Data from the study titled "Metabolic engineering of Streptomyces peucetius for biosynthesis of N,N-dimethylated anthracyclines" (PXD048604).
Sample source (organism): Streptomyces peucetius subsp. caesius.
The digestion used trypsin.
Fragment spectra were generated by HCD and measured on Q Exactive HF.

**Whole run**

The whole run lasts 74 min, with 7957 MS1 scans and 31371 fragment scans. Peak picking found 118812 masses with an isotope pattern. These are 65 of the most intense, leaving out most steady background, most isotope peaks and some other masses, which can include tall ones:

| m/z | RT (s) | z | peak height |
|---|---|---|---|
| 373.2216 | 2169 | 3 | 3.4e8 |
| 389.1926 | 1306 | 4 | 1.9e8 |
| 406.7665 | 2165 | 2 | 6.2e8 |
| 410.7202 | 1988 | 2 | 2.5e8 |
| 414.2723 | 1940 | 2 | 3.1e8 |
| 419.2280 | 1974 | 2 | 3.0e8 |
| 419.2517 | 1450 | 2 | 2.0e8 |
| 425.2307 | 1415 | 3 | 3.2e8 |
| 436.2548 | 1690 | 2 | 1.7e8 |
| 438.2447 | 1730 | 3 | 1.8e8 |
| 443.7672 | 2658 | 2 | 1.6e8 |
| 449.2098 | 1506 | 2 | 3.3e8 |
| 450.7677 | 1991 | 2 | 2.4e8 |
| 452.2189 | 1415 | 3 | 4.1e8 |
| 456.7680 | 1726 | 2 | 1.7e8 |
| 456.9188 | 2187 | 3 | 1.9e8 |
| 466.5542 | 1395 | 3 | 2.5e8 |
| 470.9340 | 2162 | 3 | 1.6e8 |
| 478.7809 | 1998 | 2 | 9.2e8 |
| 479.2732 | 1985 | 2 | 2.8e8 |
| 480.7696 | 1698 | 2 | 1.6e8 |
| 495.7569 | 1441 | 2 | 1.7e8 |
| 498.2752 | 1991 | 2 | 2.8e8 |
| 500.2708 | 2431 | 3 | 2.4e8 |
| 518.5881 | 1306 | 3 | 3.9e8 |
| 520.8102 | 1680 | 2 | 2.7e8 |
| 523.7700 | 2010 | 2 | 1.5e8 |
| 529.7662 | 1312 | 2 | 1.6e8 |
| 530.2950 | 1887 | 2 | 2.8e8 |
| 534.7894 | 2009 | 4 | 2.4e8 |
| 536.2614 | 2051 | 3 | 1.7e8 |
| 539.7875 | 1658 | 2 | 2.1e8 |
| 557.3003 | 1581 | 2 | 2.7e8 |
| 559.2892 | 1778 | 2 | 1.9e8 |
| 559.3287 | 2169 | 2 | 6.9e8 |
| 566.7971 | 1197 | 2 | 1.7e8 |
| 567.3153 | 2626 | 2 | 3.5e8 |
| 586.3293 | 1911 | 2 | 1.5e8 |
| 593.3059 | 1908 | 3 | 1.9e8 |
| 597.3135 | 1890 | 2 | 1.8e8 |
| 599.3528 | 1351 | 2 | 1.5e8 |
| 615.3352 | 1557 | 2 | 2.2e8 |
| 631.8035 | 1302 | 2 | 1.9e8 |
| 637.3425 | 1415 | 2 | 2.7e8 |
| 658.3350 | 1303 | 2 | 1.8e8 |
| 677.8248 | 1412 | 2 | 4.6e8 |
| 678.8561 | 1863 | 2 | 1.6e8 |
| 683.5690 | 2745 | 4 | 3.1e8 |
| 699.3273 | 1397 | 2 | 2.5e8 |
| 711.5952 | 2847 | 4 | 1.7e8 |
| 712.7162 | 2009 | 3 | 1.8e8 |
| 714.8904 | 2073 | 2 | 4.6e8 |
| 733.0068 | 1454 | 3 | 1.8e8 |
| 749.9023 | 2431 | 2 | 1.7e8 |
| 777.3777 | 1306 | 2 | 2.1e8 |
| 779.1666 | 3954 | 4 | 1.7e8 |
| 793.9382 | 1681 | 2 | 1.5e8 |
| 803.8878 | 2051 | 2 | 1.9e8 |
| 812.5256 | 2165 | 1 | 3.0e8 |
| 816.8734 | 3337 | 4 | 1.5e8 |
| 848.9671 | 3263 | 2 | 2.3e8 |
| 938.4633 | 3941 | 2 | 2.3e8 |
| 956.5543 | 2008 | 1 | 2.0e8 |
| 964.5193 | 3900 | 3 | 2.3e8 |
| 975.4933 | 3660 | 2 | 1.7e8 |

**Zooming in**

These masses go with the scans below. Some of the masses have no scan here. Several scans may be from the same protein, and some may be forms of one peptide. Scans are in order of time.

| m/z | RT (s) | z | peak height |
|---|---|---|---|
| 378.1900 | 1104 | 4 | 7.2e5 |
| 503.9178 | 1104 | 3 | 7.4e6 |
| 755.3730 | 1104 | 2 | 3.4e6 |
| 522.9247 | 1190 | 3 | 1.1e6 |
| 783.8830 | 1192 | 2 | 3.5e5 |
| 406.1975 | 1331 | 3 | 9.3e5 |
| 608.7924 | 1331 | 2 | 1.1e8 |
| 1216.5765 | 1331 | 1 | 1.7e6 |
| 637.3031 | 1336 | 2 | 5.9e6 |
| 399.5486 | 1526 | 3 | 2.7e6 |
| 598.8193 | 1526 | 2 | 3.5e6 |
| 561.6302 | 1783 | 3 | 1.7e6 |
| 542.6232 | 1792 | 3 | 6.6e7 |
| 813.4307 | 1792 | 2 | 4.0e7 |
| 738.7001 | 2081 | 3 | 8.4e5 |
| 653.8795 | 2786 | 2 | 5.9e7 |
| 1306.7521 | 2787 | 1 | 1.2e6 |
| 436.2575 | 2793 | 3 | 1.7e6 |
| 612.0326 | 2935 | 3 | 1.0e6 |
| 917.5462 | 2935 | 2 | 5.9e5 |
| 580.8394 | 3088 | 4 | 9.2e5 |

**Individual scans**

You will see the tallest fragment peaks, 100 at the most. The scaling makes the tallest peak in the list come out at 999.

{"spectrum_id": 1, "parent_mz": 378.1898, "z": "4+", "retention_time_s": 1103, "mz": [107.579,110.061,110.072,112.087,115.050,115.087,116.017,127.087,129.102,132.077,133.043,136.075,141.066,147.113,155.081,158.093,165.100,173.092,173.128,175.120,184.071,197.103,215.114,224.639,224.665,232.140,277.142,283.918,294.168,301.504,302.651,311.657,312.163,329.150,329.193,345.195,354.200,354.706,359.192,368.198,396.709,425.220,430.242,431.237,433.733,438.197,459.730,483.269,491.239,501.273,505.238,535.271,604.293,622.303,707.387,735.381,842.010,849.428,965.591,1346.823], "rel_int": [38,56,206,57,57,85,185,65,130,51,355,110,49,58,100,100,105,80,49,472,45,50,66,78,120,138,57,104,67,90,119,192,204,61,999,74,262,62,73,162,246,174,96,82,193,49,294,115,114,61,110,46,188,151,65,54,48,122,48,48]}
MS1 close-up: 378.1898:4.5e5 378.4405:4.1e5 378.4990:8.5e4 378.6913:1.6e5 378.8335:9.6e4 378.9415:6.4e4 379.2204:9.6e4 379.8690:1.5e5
Explained peaks: 329.193 [y3], 175.120 [y1], 133.043 [immonium C(cam)], 396.709 [b8++], 110.072 [immonium H], 312.163 [y3-NH3], 311.657 [b6++], 604.293 [b6-H2O], 425.220 [b9++], 368.198 [b7++], 622.303 [b6], 232.140 [y2], 849.428 [b9], 302.651 [b6-H2O++], 483.269 [y5-H2O], 505.238 [b10++], 165.100 [y3++], 155.081 [PG internal], 158.093 [y1-NH3], 430.242 [y4], 173.092 [AT internal], 359.192 [b7-H2O++], 294.168 [b2], 215.114 [y2-NH3], 127.087 [PG-CO internal], 501.273 [y5], 112.087 [immonium R-NH3], 277.142 [b2-NH3], 115.050 [GG internal], 735.381 [b7], 535.271 [b5]
Rank 1: HRSPGSIGGC[+57.0215]ATPGR
Confidence: near certain

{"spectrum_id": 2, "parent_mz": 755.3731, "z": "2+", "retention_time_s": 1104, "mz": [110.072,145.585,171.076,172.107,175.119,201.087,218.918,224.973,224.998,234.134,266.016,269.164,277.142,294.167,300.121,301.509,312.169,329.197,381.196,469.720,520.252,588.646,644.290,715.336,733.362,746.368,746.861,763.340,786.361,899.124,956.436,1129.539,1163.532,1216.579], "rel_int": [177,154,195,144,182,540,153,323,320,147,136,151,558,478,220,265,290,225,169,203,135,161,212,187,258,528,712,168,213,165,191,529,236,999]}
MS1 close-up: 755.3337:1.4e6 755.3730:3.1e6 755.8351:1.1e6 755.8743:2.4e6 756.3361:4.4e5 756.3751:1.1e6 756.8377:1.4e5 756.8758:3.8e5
Same neutral mass as scan 1, at another charge and at about the same time. Recurring here: scan 1's b2, y1 and y3.
Explained peaks: 1216.579 [y13], 746.861 [precursor-NH3++], 277.142 [b2-NH3], 1129.539 [y12], 746.368 [precursor-H2O++], 294.167 [b2], 312.169 [y3-NH3], 1163.532 [b12-H2O], 329.197 [y3], 644.290 [y6-NH3], 175.119 [y1], 110.072 [immonium H], 381.196 [b3]
Rank 1: HRSPGSIGGC[+57.0215]ATPGR
Confidence: very likely

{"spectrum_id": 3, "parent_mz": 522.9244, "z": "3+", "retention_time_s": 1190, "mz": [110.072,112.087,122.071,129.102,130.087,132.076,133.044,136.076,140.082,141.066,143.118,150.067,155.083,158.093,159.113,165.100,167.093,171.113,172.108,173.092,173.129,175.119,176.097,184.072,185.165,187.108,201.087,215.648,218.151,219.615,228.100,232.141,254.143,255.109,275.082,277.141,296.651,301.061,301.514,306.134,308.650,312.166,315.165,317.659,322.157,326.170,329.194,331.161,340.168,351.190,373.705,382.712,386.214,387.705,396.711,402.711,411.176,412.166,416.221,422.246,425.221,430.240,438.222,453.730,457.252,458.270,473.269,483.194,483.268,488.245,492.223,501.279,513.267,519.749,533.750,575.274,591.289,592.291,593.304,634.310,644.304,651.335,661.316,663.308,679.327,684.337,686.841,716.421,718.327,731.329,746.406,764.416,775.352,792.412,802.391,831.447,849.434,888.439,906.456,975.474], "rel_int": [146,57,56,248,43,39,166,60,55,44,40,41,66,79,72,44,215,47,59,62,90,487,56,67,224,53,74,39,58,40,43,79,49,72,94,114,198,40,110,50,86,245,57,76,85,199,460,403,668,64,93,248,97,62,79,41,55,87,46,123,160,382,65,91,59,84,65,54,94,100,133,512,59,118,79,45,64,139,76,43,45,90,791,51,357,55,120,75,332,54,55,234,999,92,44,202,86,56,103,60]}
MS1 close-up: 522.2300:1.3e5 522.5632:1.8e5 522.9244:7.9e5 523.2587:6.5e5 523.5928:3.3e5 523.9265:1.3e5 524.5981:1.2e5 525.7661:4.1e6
Against scan 2, the neutral mass is about 57.02 Da heavier. Shared peaks include that scan's y1 and y3. Shifted by that mass: scan 2's b2 to 351.190, b3 to 438.222.
Explained peaks: 775.352 [y8], 661.316 [y6], 340.168 [b6++], 501.279 [y5], 175.119 [y1], 329.194 [y3], 331.161 [y6++], 430.240 [y4], 679.327 [b6], 718.327 [y7], 312.166 [y3-NH3], 764.416 [a7], 167.093 [a1], 296.651 [b5++], 133.044 [immonium C(cam)], 425.221 [b8++], 110.072 [immonium H], 592.291 [b5], 686.841 [y14++], 906.456 [b9], 488.245 [y10++], 483.268 [y5-H2O], 275.082 [GGC[+57.0215] internal], 792.412 [b7], 453.730 [b9++], 651.335 [a6], 849.434 [b8], 322.157 [y6-H2O++], 396.711 [b7++], 158.093 [y1-NH3], 232.141 [y2], 533.750 [b10++], 155.083 [PG internal], 438.222 [b3], 351.190 [b2], 387.705 [b7-H2O++], 173.092 [AT internal], 975.474 [y10], 315.165 [GSIG internal], 112.087 [immonium R-NH3], 888.439 [y9], 176.097 [b2++], 171.113 [IG internal], 416.221 [b8-H2O++], 575.274 [b5-NH3], 165.100 [y3++], 143.118 [IG-CO internal], 219.615 [b3++]
Rank 1: [+57.0215]-HRSPGSIGGC[+57.0215]ATPGR
Confidence: very likely
Competing matches: H[+57.0215]RSPGSIGGC[+57.0215]ATPGR (long shot)
Localization is not certain.

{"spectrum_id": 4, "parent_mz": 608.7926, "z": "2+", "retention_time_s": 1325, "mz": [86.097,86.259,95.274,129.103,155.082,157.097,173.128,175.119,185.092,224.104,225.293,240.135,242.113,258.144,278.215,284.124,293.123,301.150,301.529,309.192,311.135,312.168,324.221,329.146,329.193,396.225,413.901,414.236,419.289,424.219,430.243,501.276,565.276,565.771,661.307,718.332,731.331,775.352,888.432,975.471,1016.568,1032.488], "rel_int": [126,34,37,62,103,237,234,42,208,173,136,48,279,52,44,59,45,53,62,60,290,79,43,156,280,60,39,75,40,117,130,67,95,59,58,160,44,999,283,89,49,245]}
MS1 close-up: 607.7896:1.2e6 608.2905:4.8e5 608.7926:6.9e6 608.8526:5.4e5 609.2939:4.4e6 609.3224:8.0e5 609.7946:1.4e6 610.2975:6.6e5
Against scan 1, the neutral mass is about 293.16 Da lighter. The peaks in common include that scan's y1, y3, y4 and y5. Moved by the same mass: that scan's b5 to 242.113 (b3 here), b6 to 329.146 (b4 here).
Explained peaks: 775.352 [y8], 311.135 [b4-H2O], 888.432 [y9], 329.193 [y3], 242.113 [b3], 1032.488 [y11], 157.097 [a2], 185.092 [b2], 224.104 [b3-H2O], 718.332 [y7], 329.146 [b4], 430.243 [y4], 86.097 [immonium L/I], 424.219 [b5-H2O], 155.082 [PG internal], 565.276 [y12++], 975.471 [y10], 312.168 [y3-NH3], 501.276 [y5], 661.307 [y6], 301.150 [a4], 258.144 [GSI internal], 240.135 [GSI-H2O internal], 175.119 [y1]
Rank 1: SPGSIGGC[+57.0215]ATPGR
Confidence: near certain

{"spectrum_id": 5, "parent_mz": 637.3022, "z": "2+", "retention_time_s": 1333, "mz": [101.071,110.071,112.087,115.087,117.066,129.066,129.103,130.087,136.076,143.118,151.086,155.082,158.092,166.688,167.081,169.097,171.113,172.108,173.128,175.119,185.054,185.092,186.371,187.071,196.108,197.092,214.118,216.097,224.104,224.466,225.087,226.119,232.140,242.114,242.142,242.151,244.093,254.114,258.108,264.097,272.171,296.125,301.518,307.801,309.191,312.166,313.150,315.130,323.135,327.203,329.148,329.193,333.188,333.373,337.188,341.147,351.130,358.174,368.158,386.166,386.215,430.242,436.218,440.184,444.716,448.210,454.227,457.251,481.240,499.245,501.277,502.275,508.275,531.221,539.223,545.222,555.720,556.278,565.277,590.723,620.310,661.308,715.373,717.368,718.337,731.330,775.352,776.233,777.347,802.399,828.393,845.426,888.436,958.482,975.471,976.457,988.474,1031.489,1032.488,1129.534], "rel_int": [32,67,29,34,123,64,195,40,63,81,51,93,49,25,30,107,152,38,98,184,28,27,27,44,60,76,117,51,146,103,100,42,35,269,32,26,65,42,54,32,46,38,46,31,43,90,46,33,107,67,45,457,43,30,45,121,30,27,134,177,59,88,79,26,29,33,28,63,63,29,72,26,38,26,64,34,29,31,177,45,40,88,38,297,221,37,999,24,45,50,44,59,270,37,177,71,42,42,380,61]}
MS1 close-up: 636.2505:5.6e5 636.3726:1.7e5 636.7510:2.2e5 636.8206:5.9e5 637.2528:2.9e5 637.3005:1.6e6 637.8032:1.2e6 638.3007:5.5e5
Compared with scan 4, the neutral mass is about 57.02 Da heavier. The peaks in common include that scan's y5, y6, y7, y8, y9, y10, y11 and y12++. Moved by the same mass: that scan's b2 to 242.114, b4 to 386.166.
Explained peaks: 775.352 [y8], 329.193 [y3], 1032.488 [y11], 888.436 [y9], 242.114 [b2], 718.337 [y7], 175.119 [y1], 386.166 [b4], 975.471 [y10], 565.277 [y12++], 171.113 [IG internal], 224.104 [b2-H2O], 368.158 [b4-H2O], 117.066 [a1], 214.118 [a2], 155.082 [PG internal], 312.166 [y3-NH3], 661.308 [y6], 430.242 [y4], 143.118 [IG-CO internal], 501.277 [y5], 481.240 [b5-H2O], 1129.534 [y12], 158.092 [y1-NH3], 232.140 [y2], 556.278 [b6], 112.087 [immonium R-NH3], 499.245 [b5], 444.716 [y9++], 358.174 [a4]
Rank 1: [+57.0215]-SPGSIGGC[+57.0215]ATPGR
Confidence: very likely

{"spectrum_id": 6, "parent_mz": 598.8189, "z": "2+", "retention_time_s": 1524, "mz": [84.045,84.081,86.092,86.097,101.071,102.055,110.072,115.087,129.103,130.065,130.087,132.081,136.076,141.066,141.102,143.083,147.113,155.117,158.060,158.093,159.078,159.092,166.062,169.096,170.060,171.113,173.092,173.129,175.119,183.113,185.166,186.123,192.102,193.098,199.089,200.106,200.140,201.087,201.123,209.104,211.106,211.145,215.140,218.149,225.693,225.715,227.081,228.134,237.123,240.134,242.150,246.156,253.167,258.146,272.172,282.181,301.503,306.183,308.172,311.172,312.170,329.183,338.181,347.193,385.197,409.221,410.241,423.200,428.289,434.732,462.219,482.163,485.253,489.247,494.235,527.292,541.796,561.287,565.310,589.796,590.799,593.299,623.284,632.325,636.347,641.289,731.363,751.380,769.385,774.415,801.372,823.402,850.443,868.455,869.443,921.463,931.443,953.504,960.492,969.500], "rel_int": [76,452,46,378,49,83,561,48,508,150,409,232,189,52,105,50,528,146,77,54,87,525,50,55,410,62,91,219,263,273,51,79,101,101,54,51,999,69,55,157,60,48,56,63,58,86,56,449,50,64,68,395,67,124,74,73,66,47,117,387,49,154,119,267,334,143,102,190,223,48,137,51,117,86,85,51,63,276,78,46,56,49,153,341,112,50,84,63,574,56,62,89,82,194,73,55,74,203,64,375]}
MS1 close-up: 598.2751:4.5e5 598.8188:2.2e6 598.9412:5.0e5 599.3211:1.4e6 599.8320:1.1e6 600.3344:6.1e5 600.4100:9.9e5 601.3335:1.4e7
Explained peaks: 200.140 [a2], 769.385 [y7], 110.072 [immonium H], 147.113 [y1], 129.103 [y1-H2O], 84.081 [immonium K-NH3], 228.134 [b2], 130.087 [y1-NH3], 311.172 [b3-H2O], 86.097 [immonium L/I], 969.500 [y9], 632.325 [y6], 385.197 [y7++], 561.287 [y5], 183.113 [TV-H2O internal], 347.193 [y3], 173.129 [TV-CO internal], 868.455 [y8], 423.200 [HAVD internal], 209.104 [HA internal], 329.183 [b3], 409.221 [TVHA internal], 462.219 [y4], 258.146 [y2-H2O], 338.181 [TVH internal], 308.172 [VHA internal], 485.253 [y9++], 636.347 [b6], 410.241 [b4-H2O], 173.092 [AE-CO internal], 102.055 [immonium E], 850.443 [b8], 565.310 [b5], 84.045 [immonium E-H2O], 201.087 [AE internal], 751.380 [y7-H2O], 541.796 [y10++], 171.113 [AV internal], 211.106 [b2-NH3], 215.140 [LT internal], 201.123 [TV internal], 434.732 [y8++]
Rank 1: NLTVHAVDAEK
Confidence: near certain

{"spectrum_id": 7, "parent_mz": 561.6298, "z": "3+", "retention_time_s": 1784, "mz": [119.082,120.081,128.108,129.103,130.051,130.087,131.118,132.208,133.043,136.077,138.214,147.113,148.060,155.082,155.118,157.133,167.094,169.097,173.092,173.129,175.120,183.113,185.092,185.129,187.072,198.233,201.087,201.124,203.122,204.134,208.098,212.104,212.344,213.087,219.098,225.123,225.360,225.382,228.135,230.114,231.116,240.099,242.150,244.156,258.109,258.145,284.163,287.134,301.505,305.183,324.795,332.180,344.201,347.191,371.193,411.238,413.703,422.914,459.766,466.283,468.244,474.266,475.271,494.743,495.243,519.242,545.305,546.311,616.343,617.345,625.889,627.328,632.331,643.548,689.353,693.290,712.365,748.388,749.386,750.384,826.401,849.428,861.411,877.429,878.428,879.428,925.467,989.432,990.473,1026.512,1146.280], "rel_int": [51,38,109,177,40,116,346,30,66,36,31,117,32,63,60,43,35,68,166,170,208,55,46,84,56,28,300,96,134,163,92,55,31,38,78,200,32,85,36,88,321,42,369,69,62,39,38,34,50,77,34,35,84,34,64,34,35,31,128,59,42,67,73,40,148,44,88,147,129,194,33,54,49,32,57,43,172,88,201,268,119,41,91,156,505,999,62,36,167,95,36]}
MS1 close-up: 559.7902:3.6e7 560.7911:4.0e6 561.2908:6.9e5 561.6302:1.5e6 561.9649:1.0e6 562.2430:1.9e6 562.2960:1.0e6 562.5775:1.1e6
Explained peaks: 129.103 [y1-H2O], 173.129 [a2], 826.401 [y7], 147.113 [y1], 130.087 [y1-NH3], 201.124 [b2], 1026.512 [y9], 925.467 [y8], 689.353 [y6], 183.113 [b2-H2O], 627.328 [y11++], 519.242 [y4], 258.145 [y2-H2O], 284.163 [b3-H2O], 413.703 [y7++], 347.191 [y3]
Rank 1: VTTQNLTVHAVD[+57.0215]AEK
Confidence: long shot

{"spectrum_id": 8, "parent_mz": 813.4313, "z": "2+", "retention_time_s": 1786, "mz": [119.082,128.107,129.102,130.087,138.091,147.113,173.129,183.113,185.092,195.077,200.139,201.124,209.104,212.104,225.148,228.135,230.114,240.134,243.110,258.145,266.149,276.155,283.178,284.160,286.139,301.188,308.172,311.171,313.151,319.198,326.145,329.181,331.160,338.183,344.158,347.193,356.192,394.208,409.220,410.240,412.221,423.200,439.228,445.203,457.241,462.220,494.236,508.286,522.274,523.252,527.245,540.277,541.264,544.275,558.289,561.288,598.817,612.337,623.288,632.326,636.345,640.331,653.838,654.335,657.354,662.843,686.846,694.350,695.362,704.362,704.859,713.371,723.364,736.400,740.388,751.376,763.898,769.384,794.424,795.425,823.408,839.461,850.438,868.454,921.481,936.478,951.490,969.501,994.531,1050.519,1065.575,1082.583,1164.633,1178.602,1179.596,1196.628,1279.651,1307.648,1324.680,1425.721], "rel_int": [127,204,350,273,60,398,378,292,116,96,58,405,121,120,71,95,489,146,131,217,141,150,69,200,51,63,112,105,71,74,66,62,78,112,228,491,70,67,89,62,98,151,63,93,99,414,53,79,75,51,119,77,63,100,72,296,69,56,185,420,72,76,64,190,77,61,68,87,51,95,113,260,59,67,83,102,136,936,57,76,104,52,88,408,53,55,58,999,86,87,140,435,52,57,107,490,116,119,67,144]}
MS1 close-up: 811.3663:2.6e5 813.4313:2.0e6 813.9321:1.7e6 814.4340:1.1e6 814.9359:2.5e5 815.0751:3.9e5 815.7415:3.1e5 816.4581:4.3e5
Relative to scan 6, the neutral mass is about 429.22 Da heavier. The peaks in common include scan 6's y1, y3, y4, y5, y6, y7, y8 and y9. Moved by the same mass: that scan's b2 to 657.354 (b6 here), b5 to 994.531 (b9 here), b6 to 1065.575 (b10 here).
Explained peaks: 969.501 [y9], 769.384 [y7], 347.193 [y3], 1196.628 [y11], 230.114 [TQ internal], 1082.583 [y10], 632.326 [y6], 462.220 [y4], 868.454 [y8], 201.124 [b2], 147.113 [y1], 173.129 [a2], 129.102 [y1-H2O], 561.288 [y5], 183.113 [b2-H2O], 130.087 [y1-NH3], 713.371 [y13++], 344.158 [TQN internal], 258.145 [y2-H2O], 284.160 [b3-H2O], 654.335 [y12-NH3++], 423.200 [HAVD internal], 276.155 [y2], 1425.721 [y13], 1065.575 [b10], 763.898 [y14++], 243.110 [QN internal], 209.104 [HA internal], 212.104 [TQ-H2O internal], 1307.648 [y12-NH3], 527.245 [b5-NH3], 704.859 [y13-NH3++], 338.183 [TVH internal], 308.172 [VHA internal], 1179.596 [y11-NH3], 751.376 [y7-H2O], 544.275 [b5], 457.241 [TQNL internal], 412.221 [b4-H2O], 228.135 [NL internal], 704.362 [y13-H2O++], 445.203 [TTQN internal], 409.220 [TVHA internal], 850.438 [y8-H2O], 994.531 [b9], 331.160 [TTQ internal], 657.354 [b6], 640.331 [b12++], 313.151 [TTQ-H2O internal], 356.192 [QNL internal], 598.817 [y11++], 1324.680 [y12], 326.145 [TQN-H2O internal], 653.838 [y12-H2O++], 329.181 [y3-H2O], 662.843 [y12++], 951.490 [y9-H2O], 200.139 [NL-CO internal], 1164.633 [b11], 839.461 [b8-H2O], 286.139 [AVD internal]
Rank 1: VTTQNLTVHAVDAEK
Confidence: near certain

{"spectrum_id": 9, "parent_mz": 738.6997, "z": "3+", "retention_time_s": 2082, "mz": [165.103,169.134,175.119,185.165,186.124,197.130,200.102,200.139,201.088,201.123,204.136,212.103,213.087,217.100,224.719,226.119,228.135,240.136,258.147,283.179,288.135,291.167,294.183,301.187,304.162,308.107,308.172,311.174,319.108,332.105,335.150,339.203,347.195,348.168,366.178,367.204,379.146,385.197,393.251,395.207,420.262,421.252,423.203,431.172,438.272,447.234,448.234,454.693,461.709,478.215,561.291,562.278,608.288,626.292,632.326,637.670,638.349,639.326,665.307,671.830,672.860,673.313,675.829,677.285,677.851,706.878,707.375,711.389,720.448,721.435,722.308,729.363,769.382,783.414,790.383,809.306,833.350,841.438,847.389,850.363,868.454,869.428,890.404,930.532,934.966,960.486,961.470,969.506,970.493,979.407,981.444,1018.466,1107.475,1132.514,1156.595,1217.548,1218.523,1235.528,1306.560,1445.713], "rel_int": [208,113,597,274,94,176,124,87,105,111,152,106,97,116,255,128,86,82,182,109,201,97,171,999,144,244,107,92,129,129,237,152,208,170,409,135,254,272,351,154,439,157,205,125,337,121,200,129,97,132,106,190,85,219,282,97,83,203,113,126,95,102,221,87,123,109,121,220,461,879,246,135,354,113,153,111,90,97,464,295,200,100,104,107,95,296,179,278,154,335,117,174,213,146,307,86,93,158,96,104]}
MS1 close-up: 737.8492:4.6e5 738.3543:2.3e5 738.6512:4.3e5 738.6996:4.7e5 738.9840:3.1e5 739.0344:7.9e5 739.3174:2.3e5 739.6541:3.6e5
Compared with scan 8, the neutral mass is about 588.23 Da heavier. Shared peaks include scan 8's y3, y5, y6, y7, y8 and y9. Moved by the same mass: that scan's b5 to 1132.514 (b10 here).
Explained peaks: 769.382 [y7], 632.326 [y6], 969.506 [y9], 385.197 [y7++], 347.195 [y3], 868.454 [y8], 258.147 [y2-H2O], 961.470 [b18-NH3++], 1018.466 [b9], 1132.514 [b10], 665.307 [b12-NH3++], 561.291 [y5], 1445.713 [b13], 890.404 [b8], 637.670 [y17+++]
Rank 1: MGN[+0.9840]ERVTTQNLTVHAVDAEK
Confidence: likely

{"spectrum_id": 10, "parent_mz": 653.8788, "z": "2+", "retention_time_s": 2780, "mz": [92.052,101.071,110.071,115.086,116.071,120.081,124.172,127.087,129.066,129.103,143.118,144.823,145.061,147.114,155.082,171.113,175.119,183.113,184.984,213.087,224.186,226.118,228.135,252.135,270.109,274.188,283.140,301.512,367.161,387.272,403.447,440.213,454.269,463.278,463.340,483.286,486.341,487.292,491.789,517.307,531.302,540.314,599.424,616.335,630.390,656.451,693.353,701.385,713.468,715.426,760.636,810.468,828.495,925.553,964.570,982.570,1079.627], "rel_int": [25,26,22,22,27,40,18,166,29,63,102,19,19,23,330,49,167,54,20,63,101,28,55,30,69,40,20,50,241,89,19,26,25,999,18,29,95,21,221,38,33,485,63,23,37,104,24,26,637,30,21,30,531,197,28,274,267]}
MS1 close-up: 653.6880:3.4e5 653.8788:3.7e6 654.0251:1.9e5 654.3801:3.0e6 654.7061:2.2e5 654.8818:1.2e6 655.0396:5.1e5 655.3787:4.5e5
Explained peaks: 463.278 [y9++], 713.468 [y7], 828.495 [y8], 540.314 [y11++], 155.082 [PG internal], 982.570 [y10], 1079.627 [y11], 367.161 [PGPN[+0.9840] internal], 491.789 [y10++], 925.553 [y9], 175.119 [y1], 127.087 [PG-CO internal], 656.451 [y6], 143.118 [AV-CO internal], 486.341 [y4], 387.272 [y3], 270.109 [GPN[+0.9840] internal], 213.087 [PN[+0.9840] internal], 599.424 [y5], 228.135 [b3], 171.113 [AV internal], 274.188 [y2], 252.135 [PGP internal], 129.066 [b2], 440.213 [PN[+0.9840]GGL internal], 101.071 [a2]
Rank 1: GAVPGPN[+0.9840]GGLVLVR
Confidence: near certain

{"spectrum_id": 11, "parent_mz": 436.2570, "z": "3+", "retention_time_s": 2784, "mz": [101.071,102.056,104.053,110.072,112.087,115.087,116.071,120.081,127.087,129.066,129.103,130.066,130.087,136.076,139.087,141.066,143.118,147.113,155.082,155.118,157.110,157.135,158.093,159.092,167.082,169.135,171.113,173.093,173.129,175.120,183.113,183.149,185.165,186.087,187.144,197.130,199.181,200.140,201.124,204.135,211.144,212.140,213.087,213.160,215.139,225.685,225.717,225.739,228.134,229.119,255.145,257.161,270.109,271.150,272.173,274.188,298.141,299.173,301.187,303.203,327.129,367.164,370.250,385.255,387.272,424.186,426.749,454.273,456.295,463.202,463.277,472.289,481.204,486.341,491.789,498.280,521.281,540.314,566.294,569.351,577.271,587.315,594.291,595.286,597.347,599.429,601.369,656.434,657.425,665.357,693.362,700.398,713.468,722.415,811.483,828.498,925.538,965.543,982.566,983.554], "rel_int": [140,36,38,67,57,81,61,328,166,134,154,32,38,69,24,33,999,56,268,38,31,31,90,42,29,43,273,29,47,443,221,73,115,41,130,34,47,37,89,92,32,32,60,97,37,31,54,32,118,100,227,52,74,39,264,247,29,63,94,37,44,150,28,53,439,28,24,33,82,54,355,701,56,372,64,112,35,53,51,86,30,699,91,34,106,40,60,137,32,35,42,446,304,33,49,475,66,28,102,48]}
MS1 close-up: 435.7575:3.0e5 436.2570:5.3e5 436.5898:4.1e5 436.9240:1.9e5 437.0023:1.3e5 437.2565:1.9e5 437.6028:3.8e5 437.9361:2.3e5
The same neutral mass as scan 10, at another charge and at about the same time. Shared peaks include scan 10's y5, y7, y8, y9, y9++, y10, y10++ and y11++.
Explained peaks: 828.498 [y8], 175.120 [y1], 387.272 [y3], 486.341 [y4], 463.277 [y9++], 713.468 [y7], 274.188 [y2], 367.164 [PGPN[+0.9840] internal], 101.071 [a2], 129.066 [b2], 228.134 [b3], 982.566 [y10], 594.291 [b7], 158.093 [y1-NH3], 270.109 [GPN[+0.9840] internal], 925.538 [y9], 491.789 [y10++], 112.087 [immonium R-NH3], 481.204 [PGPN[+0.9840]GG internal], 540.314 [y11++], 257.161 [y2-NH3], 566.294 [a7], 327.129 [GPN[+0.9840]G internal], 599.429 [y5], 200.140 [a3], 157.110 [y1-H2O], 577.271 [b7-NH3], 424.186 [PGPN[+0.9840]G internal], 370.250 [y3-NH3], 965.543 [y10-NH3]
Rank 1: GAVPGPN[+0.9840]GGLVLVR
Confidence: near certain

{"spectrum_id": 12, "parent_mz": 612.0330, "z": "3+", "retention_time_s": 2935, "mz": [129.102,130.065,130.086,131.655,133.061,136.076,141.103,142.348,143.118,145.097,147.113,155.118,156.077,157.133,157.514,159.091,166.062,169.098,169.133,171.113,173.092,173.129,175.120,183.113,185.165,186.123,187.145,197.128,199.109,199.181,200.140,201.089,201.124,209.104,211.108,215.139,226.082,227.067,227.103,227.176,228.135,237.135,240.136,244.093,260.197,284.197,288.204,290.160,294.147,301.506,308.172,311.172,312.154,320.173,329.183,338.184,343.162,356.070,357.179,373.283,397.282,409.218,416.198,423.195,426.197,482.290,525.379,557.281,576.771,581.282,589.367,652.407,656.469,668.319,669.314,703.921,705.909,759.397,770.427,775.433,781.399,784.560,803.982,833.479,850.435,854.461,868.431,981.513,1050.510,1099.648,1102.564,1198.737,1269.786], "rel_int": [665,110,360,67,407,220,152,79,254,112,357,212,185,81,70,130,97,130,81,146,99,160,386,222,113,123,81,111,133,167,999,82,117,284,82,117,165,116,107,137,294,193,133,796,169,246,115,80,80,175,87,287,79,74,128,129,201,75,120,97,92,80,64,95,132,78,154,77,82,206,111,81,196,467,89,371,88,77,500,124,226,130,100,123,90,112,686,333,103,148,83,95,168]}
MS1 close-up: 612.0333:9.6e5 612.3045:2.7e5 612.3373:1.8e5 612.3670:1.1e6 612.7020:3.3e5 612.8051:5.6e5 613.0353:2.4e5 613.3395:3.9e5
Compared with scan 6, this peptide measures about 637.45 Da heavier. Recurring here: that scan's b2, b3, b8 and y1. Moved by the same mass, divided by the ion's charge: scan 6's y5 to 1198.737 (y11 here), y6 to 1269.786 (y12 here), y7++ to 703.921 (y13++ here), y9++ to 803.982 (y15++ here).
Explained peaks: 200.140 [a2], 129.102 [y1-H2O], 703.921 [y13++], 130.086 [y1-NH3], 147.113 [y1], 228.135 [b2], 311.172 [b3-H2O], 284.197 [GLL internal], 656.469 [y6], 260.197 [y2], 1269.786 [y12], 784.560 [y7], 338.184 [TVH internal], 329.183 [b3], 357.179 [AVDA internal], 1050.510 [b10], 803.982 [y15++], 373.283 [y3], 1198.737 [y11], 397.282 [GLLL internal], 850.435 [b8], 308.172 [VHA internal], 211.108 [b2-NH3], 187.145 [y3++], 409.218 [TVHA internal], 312.154 [b3-NH3], 320.173 [TVH-H2O internal]
Rank 1: NLTVHAVDAEKGLLLIK
Confidence: near certain

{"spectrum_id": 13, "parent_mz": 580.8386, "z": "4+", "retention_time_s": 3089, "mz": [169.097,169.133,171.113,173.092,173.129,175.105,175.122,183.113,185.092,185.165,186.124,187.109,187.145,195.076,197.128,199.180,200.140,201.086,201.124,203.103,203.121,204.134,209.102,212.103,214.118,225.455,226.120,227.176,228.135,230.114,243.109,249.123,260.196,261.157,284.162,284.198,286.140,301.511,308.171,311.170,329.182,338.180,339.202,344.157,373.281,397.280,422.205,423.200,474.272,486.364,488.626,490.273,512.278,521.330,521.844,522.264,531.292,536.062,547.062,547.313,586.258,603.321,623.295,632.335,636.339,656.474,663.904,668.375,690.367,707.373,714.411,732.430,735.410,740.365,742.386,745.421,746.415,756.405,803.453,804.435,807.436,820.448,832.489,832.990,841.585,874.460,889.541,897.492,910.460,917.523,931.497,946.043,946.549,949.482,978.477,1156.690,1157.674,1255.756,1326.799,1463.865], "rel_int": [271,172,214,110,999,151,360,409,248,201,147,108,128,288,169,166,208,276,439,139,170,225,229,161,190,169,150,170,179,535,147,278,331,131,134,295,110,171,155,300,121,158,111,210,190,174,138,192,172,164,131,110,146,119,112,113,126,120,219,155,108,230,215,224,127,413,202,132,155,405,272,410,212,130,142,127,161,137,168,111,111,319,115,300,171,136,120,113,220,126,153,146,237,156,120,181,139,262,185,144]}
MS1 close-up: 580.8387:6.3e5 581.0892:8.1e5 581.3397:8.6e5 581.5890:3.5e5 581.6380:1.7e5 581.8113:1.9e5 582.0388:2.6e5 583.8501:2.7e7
Compared with scan 12, the neutral mass is about 486.25 Da heavier. Recurring here: that scan's y2, y3, y3++ and y6.
Explained peaks: 173.129 [a2], 201.124 [b2], 656.474 [y6], 732.430 [y13++], 183.113 [b2-H2O], 260.196 [y2], 311.170 [NLT-H2O internal], 284.198 [GLL internal], 1255.756 [y11], 946.549 [y17++ 13C], 344.157 [TQN internal], 663.904 [y12++], 423.200 [HAVD internal], 373.281 [y3], 1326.799 [y12], 1156.690 [y10], 397.280 [GLLL internal], 841.585 [y7], 486.364 [y4], 338.180 [TVH internal], 308.171 [VHA internal], 946.043 [y17++], 1463.865 [y13], 284.162 [b3-H2O], 488.626 [y13+++], 740.365 [b14++], 187.145 [y3++], 329.182 [NLT internal], 521.330 [y9++], 832.489 [y15++], 286.140 [AVD internal]
Rank 1: VTTQNLTVHAVDAEK[+57.0215]GLLLIK
Confidence: likely

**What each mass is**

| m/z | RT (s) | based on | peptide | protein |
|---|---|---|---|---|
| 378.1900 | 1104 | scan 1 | HRSPGSIGGC[+57.0215]ATPGR | rplC |
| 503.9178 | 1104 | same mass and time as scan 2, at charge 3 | HRSPGSIGGC[+57.0215]ATPGR | rplC |
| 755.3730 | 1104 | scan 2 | HRSPGSIGGC[+57.0215]ATPGR | rplC |
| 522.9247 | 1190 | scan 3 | [+57.0215]-HRSPGSIGGC[+57.0215]ATPGR (site uncertain) | rplC |
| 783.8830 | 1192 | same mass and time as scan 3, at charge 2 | [+57.0215]-HRSPGSIGGC[+57.0215]ATPGR (site uncertain) | rplC |
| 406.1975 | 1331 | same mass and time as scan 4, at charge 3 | SPGSIGGC[+57.0215]ATPGR | rplC |
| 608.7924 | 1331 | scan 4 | SPGSIGGC[+57.0215]ATPGR | rplC |
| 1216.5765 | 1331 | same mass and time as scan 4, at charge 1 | SPGSIGGC[+57.0215]ATPGR | rplC |
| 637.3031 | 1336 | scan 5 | [+57.0215]-SPGSIGGC[+57.0215]ATPGR | rplC |
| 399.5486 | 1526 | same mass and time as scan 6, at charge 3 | NLTVHAVDAEK | rplC |
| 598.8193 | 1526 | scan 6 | NLTVHAVDAEK | rplC |
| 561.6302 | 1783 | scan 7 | VTTQNLTVHAVD[+57.0215]AEK (only a guess) | rplC, if the peptide is right |
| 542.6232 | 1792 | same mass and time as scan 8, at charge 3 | VTTQNLTVHAVDAEK | rplC |
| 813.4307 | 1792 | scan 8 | VTTQNLTVHAVDAEK | rplC |
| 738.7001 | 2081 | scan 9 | MGN[+0.9840]ERVTTQNLTVHAVDAEK (uncertain) | rplC, if the peptide is right |
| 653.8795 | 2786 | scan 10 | GAVPGPN[+0.9840]GGLVLVR | rplC |
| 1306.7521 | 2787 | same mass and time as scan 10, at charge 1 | GAVPGPN[+0.9840]GGLVLVR | rplC |
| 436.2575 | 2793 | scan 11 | GAVPGPN[+0.9840]GGLVLVR | rplC |
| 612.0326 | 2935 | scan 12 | NLTVHAVDAEKGLLLIK | rplC |
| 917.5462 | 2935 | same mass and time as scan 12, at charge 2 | NLTVHAVDAEKGLLLIK | rplC |
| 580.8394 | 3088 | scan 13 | VTTQNLTVHAVDAEK[+57.0215]GLLLIK (uncertain) | rplC, if the peptide is right |

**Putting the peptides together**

- Scans 1, 2, 3, 4, 5, 6, 8, 10, 11 and 12: 6 peptides of Large ribosomal subunit protein uL3 (rplC, A0ABY6IA71). These scans cover residues 144-158 and 174-208 of its 214 residues. Scans 7, 9 and 13 may belong here too.